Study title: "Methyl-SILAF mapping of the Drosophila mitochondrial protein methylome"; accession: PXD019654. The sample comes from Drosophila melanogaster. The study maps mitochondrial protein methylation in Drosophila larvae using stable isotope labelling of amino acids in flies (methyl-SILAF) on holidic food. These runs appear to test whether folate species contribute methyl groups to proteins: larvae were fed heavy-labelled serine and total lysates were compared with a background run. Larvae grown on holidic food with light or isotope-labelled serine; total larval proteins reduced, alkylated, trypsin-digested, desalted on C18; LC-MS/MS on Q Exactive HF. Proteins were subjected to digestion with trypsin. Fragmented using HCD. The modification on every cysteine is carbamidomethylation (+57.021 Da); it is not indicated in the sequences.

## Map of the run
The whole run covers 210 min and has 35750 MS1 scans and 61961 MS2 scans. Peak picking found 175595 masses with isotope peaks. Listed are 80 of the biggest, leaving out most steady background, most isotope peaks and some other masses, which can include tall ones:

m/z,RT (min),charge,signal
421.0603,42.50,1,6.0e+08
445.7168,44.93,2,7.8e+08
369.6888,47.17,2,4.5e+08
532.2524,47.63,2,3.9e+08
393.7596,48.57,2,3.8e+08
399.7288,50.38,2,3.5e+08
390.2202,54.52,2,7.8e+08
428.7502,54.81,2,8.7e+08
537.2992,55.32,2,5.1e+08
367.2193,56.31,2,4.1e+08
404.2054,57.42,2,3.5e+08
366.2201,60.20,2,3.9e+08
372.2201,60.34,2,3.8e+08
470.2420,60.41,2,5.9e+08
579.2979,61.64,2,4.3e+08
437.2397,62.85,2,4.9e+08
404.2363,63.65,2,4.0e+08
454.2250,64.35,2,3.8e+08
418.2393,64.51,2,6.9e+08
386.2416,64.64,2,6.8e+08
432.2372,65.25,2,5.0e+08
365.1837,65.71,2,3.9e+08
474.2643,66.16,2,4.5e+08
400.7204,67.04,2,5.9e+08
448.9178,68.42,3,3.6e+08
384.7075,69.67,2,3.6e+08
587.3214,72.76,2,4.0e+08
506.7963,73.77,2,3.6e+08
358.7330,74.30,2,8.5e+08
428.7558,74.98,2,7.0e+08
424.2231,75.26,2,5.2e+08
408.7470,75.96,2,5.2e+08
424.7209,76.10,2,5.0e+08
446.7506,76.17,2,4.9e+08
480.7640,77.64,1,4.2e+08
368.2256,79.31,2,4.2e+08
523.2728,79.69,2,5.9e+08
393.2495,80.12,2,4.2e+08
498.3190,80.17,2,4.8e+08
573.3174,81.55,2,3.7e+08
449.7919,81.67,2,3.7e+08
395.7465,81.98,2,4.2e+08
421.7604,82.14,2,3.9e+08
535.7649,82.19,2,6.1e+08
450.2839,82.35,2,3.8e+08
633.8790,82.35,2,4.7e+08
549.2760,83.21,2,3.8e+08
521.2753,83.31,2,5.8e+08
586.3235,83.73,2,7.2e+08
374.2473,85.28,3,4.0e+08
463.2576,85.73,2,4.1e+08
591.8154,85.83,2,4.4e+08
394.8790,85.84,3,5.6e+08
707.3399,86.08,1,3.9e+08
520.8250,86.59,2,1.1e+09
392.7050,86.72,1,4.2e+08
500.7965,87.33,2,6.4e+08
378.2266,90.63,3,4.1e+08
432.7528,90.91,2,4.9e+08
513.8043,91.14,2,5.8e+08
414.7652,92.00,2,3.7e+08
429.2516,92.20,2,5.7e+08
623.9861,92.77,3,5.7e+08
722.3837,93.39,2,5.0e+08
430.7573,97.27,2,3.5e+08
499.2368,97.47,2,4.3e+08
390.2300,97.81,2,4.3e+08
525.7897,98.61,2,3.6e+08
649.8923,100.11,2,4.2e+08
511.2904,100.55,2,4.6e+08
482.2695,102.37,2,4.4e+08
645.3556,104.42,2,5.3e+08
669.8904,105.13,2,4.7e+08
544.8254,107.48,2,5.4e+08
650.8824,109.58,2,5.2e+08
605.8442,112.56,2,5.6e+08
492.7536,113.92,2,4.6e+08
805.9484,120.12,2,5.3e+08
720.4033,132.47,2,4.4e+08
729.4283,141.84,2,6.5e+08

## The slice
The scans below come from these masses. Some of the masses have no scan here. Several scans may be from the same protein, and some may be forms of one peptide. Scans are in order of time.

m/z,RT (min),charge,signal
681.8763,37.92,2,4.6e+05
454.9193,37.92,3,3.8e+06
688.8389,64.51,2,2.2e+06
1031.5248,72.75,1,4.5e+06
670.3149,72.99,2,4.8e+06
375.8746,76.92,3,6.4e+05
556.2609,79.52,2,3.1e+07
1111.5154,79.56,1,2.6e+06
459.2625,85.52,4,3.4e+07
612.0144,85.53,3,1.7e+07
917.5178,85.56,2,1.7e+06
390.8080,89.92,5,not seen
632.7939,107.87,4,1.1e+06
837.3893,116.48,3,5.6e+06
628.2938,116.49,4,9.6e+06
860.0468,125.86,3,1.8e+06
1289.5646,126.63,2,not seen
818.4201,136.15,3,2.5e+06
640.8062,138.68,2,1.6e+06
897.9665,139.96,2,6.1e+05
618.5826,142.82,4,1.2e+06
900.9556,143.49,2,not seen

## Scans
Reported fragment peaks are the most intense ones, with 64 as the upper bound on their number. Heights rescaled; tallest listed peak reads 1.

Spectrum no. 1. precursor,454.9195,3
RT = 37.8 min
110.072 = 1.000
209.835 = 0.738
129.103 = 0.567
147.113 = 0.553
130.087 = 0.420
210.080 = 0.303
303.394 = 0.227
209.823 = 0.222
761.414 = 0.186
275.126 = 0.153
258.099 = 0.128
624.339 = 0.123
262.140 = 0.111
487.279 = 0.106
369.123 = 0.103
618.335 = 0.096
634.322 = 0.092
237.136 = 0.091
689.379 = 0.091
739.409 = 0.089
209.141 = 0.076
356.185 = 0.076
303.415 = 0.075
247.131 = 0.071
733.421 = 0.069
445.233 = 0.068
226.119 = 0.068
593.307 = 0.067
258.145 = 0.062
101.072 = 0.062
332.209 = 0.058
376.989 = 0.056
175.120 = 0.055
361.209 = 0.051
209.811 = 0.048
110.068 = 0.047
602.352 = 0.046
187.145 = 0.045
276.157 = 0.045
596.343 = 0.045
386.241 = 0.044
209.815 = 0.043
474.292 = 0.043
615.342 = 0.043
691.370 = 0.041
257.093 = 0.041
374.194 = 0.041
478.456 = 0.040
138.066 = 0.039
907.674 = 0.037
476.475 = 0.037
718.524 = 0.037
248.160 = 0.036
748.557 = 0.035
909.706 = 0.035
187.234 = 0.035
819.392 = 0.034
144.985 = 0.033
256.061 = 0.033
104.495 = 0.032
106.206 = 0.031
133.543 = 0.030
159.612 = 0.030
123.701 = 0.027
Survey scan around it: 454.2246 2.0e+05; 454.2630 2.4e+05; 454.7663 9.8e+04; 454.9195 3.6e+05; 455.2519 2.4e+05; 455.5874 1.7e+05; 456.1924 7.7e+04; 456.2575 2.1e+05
Assigned peaks: immonium Q 101.07, immonium H 110.07, y1-H2O 129.10, y1-NH3 130.09, b2++ 138.07, y1 147.11, internal HV-CO 209.14, internal HV 237.14, a2 247.13, y2 262.14, b2 275.13, b3-H2O 356.19, y3 361.21, b3 374.19, b7++ 445.23, y4 474.29, b4 487.28, a5 596.34, y5 602.35, b5 624.34, y6 739.41
Potential peptides: {"HHVLHHQLVDK": "99%"}

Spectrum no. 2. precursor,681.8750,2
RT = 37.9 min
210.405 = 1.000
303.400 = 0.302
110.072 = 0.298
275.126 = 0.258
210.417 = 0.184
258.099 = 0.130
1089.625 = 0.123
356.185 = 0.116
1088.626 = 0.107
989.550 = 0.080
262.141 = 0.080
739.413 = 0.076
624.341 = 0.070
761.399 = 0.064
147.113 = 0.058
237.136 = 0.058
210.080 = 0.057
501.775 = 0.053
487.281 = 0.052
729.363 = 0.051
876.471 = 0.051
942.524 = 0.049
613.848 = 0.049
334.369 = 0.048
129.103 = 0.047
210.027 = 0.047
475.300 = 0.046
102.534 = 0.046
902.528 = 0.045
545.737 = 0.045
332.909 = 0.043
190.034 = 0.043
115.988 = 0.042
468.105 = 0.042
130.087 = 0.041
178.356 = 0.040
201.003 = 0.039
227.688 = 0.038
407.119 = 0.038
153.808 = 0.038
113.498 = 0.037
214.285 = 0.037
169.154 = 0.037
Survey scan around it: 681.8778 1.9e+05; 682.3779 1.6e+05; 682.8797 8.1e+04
The same neutral mass as scan 1, in a different charge state and at about the same time. The peaks in common include scan 1's b2, b4, b5, y1, y2 and y6.
Assigned peaks: immonium H 110.07, y1-H2O 129.10, y1-NH3 130.09, y1 147.11, y2 262.14, b2 275.13, b3-H2O 356.19, b4 487.28, b8++ 501.78, b5 624.34, y6 739.41, b6 761.40, y7 876.47, y8 989.55, y9 1088.63, y9 13C 1089.63
Potential peptides: {"HHVLHHQLVDK": "99%"}

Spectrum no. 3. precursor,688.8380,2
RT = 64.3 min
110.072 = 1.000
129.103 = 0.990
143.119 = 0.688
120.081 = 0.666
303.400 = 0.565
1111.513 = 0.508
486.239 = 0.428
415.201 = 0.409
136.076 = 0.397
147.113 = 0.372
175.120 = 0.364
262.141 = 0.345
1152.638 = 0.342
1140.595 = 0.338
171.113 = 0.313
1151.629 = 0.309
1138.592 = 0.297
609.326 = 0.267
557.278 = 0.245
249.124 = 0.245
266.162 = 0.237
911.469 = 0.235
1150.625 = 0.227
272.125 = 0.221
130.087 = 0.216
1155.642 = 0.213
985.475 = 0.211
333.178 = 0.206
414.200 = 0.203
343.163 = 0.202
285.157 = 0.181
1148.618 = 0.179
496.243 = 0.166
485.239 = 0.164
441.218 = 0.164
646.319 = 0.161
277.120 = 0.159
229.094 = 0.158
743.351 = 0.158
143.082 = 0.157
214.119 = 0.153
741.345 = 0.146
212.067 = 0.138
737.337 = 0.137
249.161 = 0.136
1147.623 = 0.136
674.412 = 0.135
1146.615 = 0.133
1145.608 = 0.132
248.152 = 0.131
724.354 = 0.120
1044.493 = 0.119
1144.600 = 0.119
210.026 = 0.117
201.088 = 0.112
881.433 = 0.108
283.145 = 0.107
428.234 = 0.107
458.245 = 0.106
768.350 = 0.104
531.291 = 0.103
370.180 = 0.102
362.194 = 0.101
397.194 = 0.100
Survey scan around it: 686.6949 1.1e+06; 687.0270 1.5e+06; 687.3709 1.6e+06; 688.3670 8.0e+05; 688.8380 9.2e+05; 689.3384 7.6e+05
Assigned peaks: immonium H 110.07, y1-H2O 129.10, y1-NH3 130.09, immonium Y 136.08, y1 147.11, b2-H2O 248.15, y2 262.14, b2 266.16, y3 333.18, b3-H2O 362.19, b7++ 441.22, y4 496.24, y5 609.33, y6 724.35, b6 768.35, b7 881.43, b8 1044.49, y9 1111.51
Potential peptides: {"HKNCLDLYADK": "99%"}

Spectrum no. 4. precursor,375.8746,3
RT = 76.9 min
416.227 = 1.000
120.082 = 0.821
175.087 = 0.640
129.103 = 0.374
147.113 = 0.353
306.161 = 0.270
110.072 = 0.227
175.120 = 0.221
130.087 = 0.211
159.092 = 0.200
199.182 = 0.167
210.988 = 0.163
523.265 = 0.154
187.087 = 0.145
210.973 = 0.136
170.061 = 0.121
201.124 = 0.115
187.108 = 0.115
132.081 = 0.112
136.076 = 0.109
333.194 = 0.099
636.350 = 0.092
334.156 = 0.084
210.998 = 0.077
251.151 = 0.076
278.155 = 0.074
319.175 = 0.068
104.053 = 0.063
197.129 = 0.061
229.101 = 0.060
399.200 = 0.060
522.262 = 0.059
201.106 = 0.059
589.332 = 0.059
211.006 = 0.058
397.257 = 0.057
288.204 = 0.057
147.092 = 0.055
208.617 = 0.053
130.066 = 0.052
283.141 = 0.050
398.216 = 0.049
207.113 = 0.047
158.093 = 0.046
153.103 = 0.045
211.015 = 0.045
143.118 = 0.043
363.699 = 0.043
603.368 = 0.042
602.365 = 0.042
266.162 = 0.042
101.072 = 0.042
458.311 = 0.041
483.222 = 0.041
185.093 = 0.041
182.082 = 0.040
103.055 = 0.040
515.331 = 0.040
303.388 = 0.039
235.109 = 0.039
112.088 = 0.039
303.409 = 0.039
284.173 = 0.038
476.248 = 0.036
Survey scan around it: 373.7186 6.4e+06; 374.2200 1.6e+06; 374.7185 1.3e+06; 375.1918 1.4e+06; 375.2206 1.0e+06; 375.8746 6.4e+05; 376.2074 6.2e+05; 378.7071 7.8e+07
Assigned peaks: immonium H 110.07, immonium F 120.08, y1-H2O 129.10, y1-NH3 130.09, y1 147.11, y2-H2O 266.16, b3 283.14, y2 284.17, y3 397.26, b5 483.22
Potential peptides: {"PNAAEFVIHK": "60%"}

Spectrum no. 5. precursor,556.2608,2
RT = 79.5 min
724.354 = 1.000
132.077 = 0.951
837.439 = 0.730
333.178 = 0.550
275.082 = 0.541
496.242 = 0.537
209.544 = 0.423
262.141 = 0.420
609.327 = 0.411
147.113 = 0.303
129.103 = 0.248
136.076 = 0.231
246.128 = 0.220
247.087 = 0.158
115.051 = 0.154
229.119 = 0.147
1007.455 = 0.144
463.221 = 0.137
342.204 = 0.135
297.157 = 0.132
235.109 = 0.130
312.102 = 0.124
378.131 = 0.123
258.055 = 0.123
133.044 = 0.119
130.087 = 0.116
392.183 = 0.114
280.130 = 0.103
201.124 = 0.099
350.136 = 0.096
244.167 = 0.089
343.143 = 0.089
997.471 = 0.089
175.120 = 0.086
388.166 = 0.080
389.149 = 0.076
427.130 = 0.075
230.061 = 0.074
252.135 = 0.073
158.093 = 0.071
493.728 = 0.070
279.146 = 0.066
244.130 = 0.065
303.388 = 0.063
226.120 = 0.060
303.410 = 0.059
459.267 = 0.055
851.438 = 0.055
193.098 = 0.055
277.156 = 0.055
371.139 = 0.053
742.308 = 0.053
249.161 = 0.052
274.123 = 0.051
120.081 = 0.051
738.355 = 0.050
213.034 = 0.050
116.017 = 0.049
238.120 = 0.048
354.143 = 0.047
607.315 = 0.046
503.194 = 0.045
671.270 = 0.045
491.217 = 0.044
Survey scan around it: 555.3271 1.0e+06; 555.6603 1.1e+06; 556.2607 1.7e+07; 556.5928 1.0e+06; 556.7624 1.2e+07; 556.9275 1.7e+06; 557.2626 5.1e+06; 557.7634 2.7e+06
Against scan 3, this peptide measures about 265.15 Da lighter. The peaks in common include scan 3's y1, y2, y3, y4, y5 and y6. Shifted by that mass: scan 3's b6 to 503.19 (b4 here).
Assigned peaks: y1-H2O 129.10, y1-NH3 130.09, immonium C(cam) 133.04, immonium Y 136.08, y1 147.11, internal LD-CO 201.12, internal LD 229.12, internal YA 235.11, y2-H2O 244.13, internal CL-CO 246.13, a2 247.09, internal LY-CO 249.16, b2-NH3 258.06, y2 262.14, internal CL 274.12, b2 275.08, internal LY 277.16, y3 333.18, internal LDL 342.20, internal YAD 350.14, b3-NH3 371.14, b3 388.17, internal CLD 389.15, internal DLY 392.18, internal DLYA 463.22, y4 496.24, b4 503.19, y5 609.33, y6 724.35, y7 837.44, y8 997.47
Potential peptides: {"NCLDLYADK": "99%"}

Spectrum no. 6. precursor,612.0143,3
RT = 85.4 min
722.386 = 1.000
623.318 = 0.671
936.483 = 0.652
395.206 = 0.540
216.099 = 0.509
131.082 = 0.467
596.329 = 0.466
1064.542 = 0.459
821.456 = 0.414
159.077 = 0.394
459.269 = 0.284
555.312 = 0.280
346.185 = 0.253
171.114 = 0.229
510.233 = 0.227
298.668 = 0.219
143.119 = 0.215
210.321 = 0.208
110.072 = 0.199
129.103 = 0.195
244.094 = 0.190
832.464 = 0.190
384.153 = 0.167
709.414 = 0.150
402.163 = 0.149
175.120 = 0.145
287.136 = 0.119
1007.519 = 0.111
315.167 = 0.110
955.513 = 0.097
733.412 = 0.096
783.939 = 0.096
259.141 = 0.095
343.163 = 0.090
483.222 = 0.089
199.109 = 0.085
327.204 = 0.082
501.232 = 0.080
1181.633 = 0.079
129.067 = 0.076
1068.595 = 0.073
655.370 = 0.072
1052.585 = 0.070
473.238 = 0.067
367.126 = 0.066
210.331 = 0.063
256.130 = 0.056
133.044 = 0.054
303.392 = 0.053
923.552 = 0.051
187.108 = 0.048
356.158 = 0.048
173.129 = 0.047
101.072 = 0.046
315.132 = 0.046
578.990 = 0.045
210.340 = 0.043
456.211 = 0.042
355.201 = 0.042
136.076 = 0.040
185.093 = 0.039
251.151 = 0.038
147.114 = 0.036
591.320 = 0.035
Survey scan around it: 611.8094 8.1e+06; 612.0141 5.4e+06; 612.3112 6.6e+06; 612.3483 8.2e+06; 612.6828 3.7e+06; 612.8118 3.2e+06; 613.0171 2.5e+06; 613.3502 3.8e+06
Assigned peaks: immonium H 110.07, a2 143.12, b2 171.11, y1 175.12, internal PTG 256.13, y5++ 298.67, b7++ 327.20, y3 346.19, internal PTGV 355.20, y4 459.27, y15+++ 555.31, y16+++ 578.99, y10++ 591.32, y5 596.33, y11++ 655.37, y6 709.41, y13++ 733.41, y14++ 783.94, b16-H2O++ 821.46, y15++ 832.46, y8 923.55, y9 1052.59, y10 1181.63
Potential peptides: {"VAPTGVKEETLIHIGNR": "99%"}

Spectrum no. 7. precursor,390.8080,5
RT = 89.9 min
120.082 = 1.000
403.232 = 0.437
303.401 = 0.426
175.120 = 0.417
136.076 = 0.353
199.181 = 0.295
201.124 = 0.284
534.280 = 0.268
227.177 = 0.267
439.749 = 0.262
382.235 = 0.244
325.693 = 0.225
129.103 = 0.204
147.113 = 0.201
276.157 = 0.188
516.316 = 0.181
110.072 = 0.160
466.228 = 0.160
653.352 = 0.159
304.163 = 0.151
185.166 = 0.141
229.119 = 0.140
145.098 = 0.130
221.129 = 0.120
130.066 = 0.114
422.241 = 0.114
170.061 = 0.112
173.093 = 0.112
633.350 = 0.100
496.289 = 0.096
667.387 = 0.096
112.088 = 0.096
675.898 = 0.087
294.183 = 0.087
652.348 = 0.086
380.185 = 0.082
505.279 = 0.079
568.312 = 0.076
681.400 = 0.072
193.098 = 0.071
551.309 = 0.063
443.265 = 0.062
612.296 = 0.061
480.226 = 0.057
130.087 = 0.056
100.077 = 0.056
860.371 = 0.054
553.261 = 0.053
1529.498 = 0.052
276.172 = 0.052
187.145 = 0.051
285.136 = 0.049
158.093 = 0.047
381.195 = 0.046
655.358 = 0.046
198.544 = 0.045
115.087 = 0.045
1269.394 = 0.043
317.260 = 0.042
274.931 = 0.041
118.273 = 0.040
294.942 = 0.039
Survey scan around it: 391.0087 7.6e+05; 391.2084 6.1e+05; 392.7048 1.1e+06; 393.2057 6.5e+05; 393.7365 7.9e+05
Assigned peaks: immonium H 110.07, immonium R-NH3 112.09, immonium F 120.08, immonium Y 136.08, a2 145.10, y1-NH3 158.09, b2 173.09, y1 175.12, internal ID-CO 201.12, internal ID 229.12, y4++ 276.16, internal FH 285.14, y5++ 325.69, y6++ 382.24, y7++ 439.75, b8++ 480.23, y8++ 496.29, y4-NH3 534.28, y4 551.31, y5-NH3 633.35, b7 860.37
Potential peptides: {"ATFHKDCVIDLVGYRR": "99%"}

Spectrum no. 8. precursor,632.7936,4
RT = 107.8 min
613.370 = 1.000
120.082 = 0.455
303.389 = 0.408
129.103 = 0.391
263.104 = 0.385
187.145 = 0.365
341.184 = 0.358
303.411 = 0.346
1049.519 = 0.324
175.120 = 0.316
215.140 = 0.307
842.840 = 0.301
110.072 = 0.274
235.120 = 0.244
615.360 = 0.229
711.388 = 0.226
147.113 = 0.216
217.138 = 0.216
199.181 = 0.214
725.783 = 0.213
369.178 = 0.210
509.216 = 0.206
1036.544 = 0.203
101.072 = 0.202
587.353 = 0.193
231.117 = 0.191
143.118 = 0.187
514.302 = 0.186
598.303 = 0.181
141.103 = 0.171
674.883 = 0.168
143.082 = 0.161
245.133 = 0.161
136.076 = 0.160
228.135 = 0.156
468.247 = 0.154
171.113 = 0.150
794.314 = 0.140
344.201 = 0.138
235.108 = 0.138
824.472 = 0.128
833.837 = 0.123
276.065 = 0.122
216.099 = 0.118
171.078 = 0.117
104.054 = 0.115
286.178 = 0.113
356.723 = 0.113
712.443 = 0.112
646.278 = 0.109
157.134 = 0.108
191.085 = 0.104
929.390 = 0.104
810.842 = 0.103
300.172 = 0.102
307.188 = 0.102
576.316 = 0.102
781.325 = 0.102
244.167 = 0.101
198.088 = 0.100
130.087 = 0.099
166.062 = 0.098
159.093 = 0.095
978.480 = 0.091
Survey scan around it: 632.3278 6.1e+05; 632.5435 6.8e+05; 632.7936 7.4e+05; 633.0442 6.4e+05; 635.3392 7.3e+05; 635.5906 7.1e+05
Assigned peaks: a1 101.07, immonium M 104.05, immonium H 110.07, y1 175.12, b2-H2O 198.09, b2 216.10, internal LVM 344.20, b4-NH3 369.18, b5-NH3 468.25, y4 509.22, b6-H2O 598.30, y5 646.28, b7-H2O 711.39, y13++ 725.78, y14++ 794.31, y15-CH4SO++ 810.84, b8-H2O 824.47, y15-H2O++ 833.84, y15++ 842.84, y8 929.39
Potential peptides: {"QSGLVMLLPHGMEGM(ox)GPEHSSCR picked at isotope +2": "55%", "QSGLVMLLPHGM(ox)EGMGPEHSSCR picked at isotope +2": "35%"}
Same sequence; the site is what is uncertain.

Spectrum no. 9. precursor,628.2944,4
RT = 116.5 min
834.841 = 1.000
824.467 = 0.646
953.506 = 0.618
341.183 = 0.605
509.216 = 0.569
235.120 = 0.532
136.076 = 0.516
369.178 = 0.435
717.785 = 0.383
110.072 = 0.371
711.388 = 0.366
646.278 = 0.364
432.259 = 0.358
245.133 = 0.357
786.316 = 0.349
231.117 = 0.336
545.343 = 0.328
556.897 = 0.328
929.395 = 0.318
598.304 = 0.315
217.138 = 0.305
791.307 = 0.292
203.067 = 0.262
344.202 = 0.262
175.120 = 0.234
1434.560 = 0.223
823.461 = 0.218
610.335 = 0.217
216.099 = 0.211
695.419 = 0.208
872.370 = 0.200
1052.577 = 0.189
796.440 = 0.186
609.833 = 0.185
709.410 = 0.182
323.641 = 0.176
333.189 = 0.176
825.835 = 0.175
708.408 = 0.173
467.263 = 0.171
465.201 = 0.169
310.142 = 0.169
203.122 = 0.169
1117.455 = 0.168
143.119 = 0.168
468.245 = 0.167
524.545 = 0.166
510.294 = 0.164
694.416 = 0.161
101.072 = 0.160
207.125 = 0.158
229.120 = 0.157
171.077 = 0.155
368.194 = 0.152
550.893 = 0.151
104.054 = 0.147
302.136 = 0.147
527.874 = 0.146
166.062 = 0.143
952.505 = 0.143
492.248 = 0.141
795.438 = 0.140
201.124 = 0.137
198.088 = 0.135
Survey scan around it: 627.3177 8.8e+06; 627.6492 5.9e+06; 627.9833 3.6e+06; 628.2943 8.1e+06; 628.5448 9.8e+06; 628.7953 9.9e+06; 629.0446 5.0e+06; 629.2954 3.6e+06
Assigned peaks: a1 101.07, immonium M 104.05, immonium H 110.07, y1 175.12, b2-H2O 198.09, internal VM-CO 203.12, internal PH-CO 207.13, b2 216.10, internal ML-CO 217.14, internal VM 231.12, internal PH 235.12, internal ML 245.13, y5++ 323.64, internal LVM 344.20, b4-H2O 368.19, b4-NH3 369.18, y8++ 465.20, b5-H2O 467.26, b5-NH3 468.25, y4 509.22, y14+++ 524.55, y15+++ 556.90, b6-H2O 598.30, y5 646.28, b7-H2O 711.39, y13++ 717.79, y14++ 786.32, b8-H2O 824.47, y15-H2O++ 825.84, y15++ 834.84, y7 872.37, y8 929.40, y10 1117.46, y13 1434.56
Potential peptides: {"QSGLVMLLPHGMEGMGPEHSSCR": "90%"}

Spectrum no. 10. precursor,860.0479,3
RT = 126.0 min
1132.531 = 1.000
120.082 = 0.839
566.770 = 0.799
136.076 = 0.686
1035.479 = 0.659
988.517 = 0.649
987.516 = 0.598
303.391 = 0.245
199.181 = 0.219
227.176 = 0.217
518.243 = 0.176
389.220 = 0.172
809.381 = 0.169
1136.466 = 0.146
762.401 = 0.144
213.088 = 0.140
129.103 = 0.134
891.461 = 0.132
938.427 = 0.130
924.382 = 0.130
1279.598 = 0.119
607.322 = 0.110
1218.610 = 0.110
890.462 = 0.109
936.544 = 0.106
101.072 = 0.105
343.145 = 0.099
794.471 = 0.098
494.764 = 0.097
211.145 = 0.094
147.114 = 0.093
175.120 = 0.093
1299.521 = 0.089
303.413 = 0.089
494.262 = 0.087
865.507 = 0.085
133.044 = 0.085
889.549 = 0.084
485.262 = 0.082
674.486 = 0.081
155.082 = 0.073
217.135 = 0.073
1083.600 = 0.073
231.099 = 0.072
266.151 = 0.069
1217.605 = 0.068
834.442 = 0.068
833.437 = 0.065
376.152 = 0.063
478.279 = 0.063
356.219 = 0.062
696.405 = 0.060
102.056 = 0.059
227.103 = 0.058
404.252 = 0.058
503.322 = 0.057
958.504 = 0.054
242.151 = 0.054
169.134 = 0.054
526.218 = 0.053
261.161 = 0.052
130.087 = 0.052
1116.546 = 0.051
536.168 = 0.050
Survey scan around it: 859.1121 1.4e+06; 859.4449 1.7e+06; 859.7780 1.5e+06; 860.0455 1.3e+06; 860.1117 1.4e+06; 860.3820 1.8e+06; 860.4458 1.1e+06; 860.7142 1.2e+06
Assigned peaks: immonium Q 101.07, immonium E 102.06, immonium F 120.08, immonium Y 136.08, y1 175.12, internal DP 213.09, internal PE 227.10, internal LQ 242.15, b2 261.16, internal PDY 376.15, b3 389.22, y4 478.28, y9++ 518.24, internal PPESD 526.22, y10++ 566.77, y5 607.32, y7 809.38, b8 924.38, y8 938.43, y9 1035.48, y10 1132.53, b10 1136.47, y11 1279.60, b11 1299.52
Potential peptides: {"FLQMSSDDPDYFPPESDEFGVR": "99%"}
Probable co-eluting peptide: LLEEPLVAAYCVTEPGAGSDVSGIK (3+), giving y1 147.11, b2 227.18, b3 356.22, y4 404.25, b4 485.26, y5 503.32, y8 762.40, b7 794.47, y9 833.44, b8 865.51, y10 890.46, b9 936.54, y11 987.52, y13 1217.61

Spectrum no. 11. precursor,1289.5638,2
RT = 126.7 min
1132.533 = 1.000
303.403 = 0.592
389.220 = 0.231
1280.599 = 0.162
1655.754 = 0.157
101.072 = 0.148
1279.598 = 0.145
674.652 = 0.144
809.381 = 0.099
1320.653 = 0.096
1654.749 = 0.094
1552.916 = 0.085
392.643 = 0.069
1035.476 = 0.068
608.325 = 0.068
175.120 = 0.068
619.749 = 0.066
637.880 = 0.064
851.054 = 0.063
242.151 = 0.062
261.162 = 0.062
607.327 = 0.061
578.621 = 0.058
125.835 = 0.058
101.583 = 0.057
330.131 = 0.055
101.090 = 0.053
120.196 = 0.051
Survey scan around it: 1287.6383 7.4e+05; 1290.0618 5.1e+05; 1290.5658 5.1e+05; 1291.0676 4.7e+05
Same neutral mass as scan 10, in a different charge state. The peaks in common include that scan's b2, b3, y1, y5, y7, y9, y10 and y11.
Assigned peaks: immonium Q 101.07, y1 175.12, internal LQ 242.15, b2 261.16, b3 389.22, y5 607.33, y7 809.38, y9 1035.48, y10 1132.53, y11 1279.60, y11 13C 1280.60, y14 1654.75, y14 13C 1655.75
Potential peptides: {"FLQMSSDDPDYFPPESDEFGVR": "90%"}

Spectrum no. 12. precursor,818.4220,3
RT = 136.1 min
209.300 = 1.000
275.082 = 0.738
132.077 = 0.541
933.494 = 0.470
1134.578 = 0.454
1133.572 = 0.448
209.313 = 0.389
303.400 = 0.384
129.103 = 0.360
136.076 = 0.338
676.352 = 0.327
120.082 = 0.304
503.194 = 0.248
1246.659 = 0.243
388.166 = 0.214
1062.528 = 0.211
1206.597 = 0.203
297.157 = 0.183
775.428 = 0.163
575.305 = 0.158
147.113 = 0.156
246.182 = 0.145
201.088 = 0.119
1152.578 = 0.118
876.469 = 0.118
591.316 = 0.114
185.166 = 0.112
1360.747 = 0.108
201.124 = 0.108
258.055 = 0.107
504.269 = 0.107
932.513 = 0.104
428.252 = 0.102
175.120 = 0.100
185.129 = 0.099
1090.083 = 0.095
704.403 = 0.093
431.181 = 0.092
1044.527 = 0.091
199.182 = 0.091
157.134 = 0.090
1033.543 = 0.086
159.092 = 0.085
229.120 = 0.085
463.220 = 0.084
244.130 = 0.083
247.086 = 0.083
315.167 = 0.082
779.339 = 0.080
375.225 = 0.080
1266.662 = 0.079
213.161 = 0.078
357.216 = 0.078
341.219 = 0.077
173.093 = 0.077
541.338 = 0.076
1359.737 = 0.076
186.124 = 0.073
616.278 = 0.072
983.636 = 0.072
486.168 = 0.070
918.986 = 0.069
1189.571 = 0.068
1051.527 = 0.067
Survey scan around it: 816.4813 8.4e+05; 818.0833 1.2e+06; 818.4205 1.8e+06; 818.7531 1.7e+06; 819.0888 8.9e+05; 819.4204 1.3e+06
Assigned peaks: y1-H2O 129.10, immonium Y 136.08, y1 147.11, internal IA-CO 157.13, internal TA 173.09, internal IA 185.13, internal AE 201.09, internal TV 201.12, internal LD 229.12, internal DK 244.13, y2 246.18, a2 247.09, b2-NH3 258.06, b2 275.08, internal ADK 315.17, y3-H2O 357.22, y3 375.23, b3 388.17, internal ADKL 428.25, internal TAEE 431.18, internal DLYA 463.22, b4-NH3 486.17, b4 503.19, y4 504.27, y5 575.31, b5 616.28, y6 676.35, y7 775.43, b6 779.34, y8 876.47, y17++ 918.99, y9 933.49, y10-H2O 1044.53, y10 1062.53, y11 1133.57, y11 13C 1134.58, b10 1206.60, y12 1246.66, y13 1359.74, y13 13C 1360.75
Potential peptides: {"NCLDLYADKLIAEGTVTAEEVK picked at isotope +1": "99%"}

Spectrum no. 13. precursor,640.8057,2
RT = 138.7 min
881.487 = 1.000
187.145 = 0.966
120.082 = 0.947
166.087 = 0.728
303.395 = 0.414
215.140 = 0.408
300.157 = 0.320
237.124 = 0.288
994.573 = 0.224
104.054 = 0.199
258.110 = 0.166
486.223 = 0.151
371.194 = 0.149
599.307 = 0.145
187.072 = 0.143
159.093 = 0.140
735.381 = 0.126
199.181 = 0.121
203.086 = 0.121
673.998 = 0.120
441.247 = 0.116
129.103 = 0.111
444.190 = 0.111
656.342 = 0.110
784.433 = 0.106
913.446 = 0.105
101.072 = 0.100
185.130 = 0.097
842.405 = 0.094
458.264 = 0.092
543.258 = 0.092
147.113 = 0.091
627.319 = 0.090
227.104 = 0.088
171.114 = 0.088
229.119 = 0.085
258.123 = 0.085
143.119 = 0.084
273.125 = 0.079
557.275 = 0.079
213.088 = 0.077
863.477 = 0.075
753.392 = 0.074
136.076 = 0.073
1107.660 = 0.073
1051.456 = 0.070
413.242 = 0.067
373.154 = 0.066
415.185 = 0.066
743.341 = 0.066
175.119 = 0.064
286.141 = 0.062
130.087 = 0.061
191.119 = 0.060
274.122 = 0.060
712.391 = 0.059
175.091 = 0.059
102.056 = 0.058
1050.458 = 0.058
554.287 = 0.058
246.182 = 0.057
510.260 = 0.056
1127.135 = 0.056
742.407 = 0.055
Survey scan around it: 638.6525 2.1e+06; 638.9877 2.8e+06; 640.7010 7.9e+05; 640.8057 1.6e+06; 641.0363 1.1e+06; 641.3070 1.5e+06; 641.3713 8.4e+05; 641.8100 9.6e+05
Assigned peaks: immonium E 102.06, immonium M 104.05, immonium F 120.08, a2 143.12, immonium W 159.09, y1 166.09, b2 171.11, y2 237.12, internal GEA 258.11, internal AMA 274.12, b3 286.14, internal LGE 300.16, internal ALGE 371.19, internal ADW 373.15, internal ADWA 444.19, b5 543.26, b6 656.34, b8 842.41, b9 913.45
Potential peptides: {"VADWALGEAMAF": "99%"}

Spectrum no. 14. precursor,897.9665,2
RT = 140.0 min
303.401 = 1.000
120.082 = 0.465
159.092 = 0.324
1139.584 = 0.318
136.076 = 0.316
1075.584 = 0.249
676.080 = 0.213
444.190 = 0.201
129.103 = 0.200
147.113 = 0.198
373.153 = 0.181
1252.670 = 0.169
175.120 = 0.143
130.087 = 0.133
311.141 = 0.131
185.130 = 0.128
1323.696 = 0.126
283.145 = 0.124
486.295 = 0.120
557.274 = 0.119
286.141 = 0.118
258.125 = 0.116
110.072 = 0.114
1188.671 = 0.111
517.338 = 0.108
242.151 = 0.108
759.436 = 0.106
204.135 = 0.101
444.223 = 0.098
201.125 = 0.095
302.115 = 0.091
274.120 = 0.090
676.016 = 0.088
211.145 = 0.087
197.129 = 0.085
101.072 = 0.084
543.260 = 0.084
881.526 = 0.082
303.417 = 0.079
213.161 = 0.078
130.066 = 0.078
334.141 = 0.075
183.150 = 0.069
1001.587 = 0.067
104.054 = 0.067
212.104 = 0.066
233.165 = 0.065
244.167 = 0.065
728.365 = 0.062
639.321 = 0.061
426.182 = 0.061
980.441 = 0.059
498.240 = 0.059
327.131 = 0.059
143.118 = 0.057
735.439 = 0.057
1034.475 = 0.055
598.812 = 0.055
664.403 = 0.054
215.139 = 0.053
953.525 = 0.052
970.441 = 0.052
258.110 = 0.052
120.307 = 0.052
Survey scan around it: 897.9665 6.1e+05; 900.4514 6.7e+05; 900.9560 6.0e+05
Assigned peaks: immonium M 104.05, immonium F 120.08, y1-H2O 129.10, y1-NH3 130.09, a2 143.12, y1 147.11, immonium W 159.09, internal ALG 242.15, internal GEA 258.11, b3 286.14, internal ADW 373.15, internal ADWA 444.19, y5 517.34, b5 543.26, y6 664.40, y7 735.44, y9 953.53, y11-CH4SO 1075.58, y11 1139.58, y12-CH4SO 1188.67, y12 1252.67, y13 1323.70
Potential peptides: {"VADWALGEAM(ox)AFGSLLK": "99%"}

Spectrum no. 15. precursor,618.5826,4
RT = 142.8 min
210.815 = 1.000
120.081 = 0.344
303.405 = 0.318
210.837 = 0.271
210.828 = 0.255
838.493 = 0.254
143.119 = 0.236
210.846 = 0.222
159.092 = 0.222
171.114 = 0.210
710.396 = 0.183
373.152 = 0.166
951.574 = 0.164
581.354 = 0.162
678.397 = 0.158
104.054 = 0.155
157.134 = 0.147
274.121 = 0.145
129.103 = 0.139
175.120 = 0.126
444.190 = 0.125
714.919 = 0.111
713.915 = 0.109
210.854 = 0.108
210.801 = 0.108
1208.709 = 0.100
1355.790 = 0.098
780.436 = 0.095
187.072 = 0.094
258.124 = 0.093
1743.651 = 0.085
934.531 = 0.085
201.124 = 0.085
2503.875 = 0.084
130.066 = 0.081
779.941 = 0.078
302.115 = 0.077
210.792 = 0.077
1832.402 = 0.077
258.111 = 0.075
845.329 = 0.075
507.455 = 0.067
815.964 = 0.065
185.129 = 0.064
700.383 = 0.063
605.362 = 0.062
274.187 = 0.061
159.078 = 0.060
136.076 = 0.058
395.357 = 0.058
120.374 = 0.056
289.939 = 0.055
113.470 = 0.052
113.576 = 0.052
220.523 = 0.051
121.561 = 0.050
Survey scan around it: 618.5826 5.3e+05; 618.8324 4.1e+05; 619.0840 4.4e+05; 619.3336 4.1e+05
Assigned peaks: immonium M 104.05, immonium F 120.08, a2 143.12, immonium W 159.09, b2 171.11, y1 175.12, internal GEA 258.11, internal AMA 274.12, y2 274.19, internal ADW 373.15, internal ADWA 444.19, y5 581.35, y12++ 678.40, y6 710.40, y13++ 713.92, y7 838.49, y8 951.57, y11 1208.71, y12 1355.79
Potential peptides: {"VADWALGEAMAFGSLLKEGIHVR picked at isotope +1": "90%"}

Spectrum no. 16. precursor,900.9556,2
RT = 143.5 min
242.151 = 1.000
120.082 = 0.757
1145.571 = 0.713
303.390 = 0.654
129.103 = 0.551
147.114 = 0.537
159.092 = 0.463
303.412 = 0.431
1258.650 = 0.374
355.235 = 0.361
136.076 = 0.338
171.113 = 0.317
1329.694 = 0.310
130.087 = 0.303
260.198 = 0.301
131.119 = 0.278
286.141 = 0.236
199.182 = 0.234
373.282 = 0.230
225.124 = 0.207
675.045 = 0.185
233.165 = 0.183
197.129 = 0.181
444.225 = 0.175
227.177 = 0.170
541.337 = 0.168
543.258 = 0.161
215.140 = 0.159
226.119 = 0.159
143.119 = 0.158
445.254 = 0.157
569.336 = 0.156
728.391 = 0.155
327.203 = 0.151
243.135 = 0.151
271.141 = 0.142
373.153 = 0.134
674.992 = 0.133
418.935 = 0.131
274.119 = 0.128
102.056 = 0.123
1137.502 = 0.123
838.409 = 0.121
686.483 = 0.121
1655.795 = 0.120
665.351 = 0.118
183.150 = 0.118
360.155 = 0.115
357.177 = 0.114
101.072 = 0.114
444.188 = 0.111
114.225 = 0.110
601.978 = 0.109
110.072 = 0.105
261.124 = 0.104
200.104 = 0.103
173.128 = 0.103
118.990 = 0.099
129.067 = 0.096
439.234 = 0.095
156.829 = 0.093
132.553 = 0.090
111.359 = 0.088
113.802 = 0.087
Relative to scan 14, the neutral mass is about 5.98 Da heavier. Recurring here: scan 14's b3, b5 and y1. Moved by the same mass: that scan's y11 to 1145.57, y12 to 1258.65, y13 to 1329.69.
Assigned peaks: immonium F 120.08, y1-H2O 129.10, y1-NH3 130.09, a2 143.12, y1 147.11, immonium W 159.09, b2 171.11, internal ALG 242.15, y2 260.20, b3 286.14, internal ADW 373.15, y3 373.28, internal ADWA 444.19, b5 543.26, y13++ 665.35, b11 1137.50, y11 1145.57, y12 1258.65, y13 1329.69
Potential peptides: {"VADWALGEAMAFGSLLK + a sodium ion in place of a proton (+21.982 Da) (site open)": "90%"}

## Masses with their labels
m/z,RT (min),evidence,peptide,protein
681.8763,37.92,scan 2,HHVLHHQLVDK,Ogdh1
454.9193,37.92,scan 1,HHVLHHQLVDK,Ogdh1
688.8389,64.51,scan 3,HKNCLDLYADK,Ogdh1
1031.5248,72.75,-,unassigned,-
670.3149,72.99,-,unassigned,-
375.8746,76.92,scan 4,PNAAEFVIHK (uncertain),"Ogdh1, if the peptide is right"
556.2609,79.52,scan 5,NCLDLYADK,Ogdh1
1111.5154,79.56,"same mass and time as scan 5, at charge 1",NCLDLYADK,Ogdh1
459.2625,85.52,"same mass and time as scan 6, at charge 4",VAPTGVKEETLIHIGNR,Ogdh1
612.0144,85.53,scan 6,VAPTGVKEETLIHIGNR,Ogdh1
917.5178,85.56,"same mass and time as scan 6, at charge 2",VAPTGVKEETLIHIGNR,Ogdh1
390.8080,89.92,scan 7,ATFHKDCVIDLVGYRR,Ogdh1
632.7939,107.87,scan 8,QSGLVMLLPHGMEGM(ox)GPEHSSCR picked at isotope +2 (site uncertain),Ogdh1
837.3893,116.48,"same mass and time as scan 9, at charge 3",QSGLVMLLPHGMEGMGPEHSSCR,Ogdh1
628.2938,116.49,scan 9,QSGLVMLLPHGMEGMGPEHSSCR,Ogdh1
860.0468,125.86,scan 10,FLQMSSDDPDYFPPESDEFGVR,Ogdh1
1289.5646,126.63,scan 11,FLQMSSDDPDYFPPESDEFGVR,Ogdh1
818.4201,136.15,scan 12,NCLDLYADKLIAEGTVTAEEVK picked at isotope +1,Ogdh1
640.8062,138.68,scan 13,VADWALGEAMAF,Ogdh1
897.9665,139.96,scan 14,VADWALGEAM(ox)AFGSLLK,Ogdh1
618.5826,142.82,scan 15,VADWALGEAMAFGSLLKEGIHVR picked at isotope +1,Ogdh1
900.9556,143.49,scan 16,"VADWALGEAMAFGSLLK plus a sodium ion in place of a proton (+21.982 Da), site not determined",Ogdh1

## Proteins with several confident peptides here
- Scans 1, 2, 3, 5, 6, 7, 8, 9, 10, 11, 12, 13, 14, 15 and 16: 11 peptides of 2-oxoglutarate dehydrogenase, mitochondrial (Ogdh1, A8JNU6). These scans cover residues 489-504, 527-550, 595-611, 643-665, 680-690, 765-787 and 791-812 of its 1105 residues. Scan 4 may belong here too.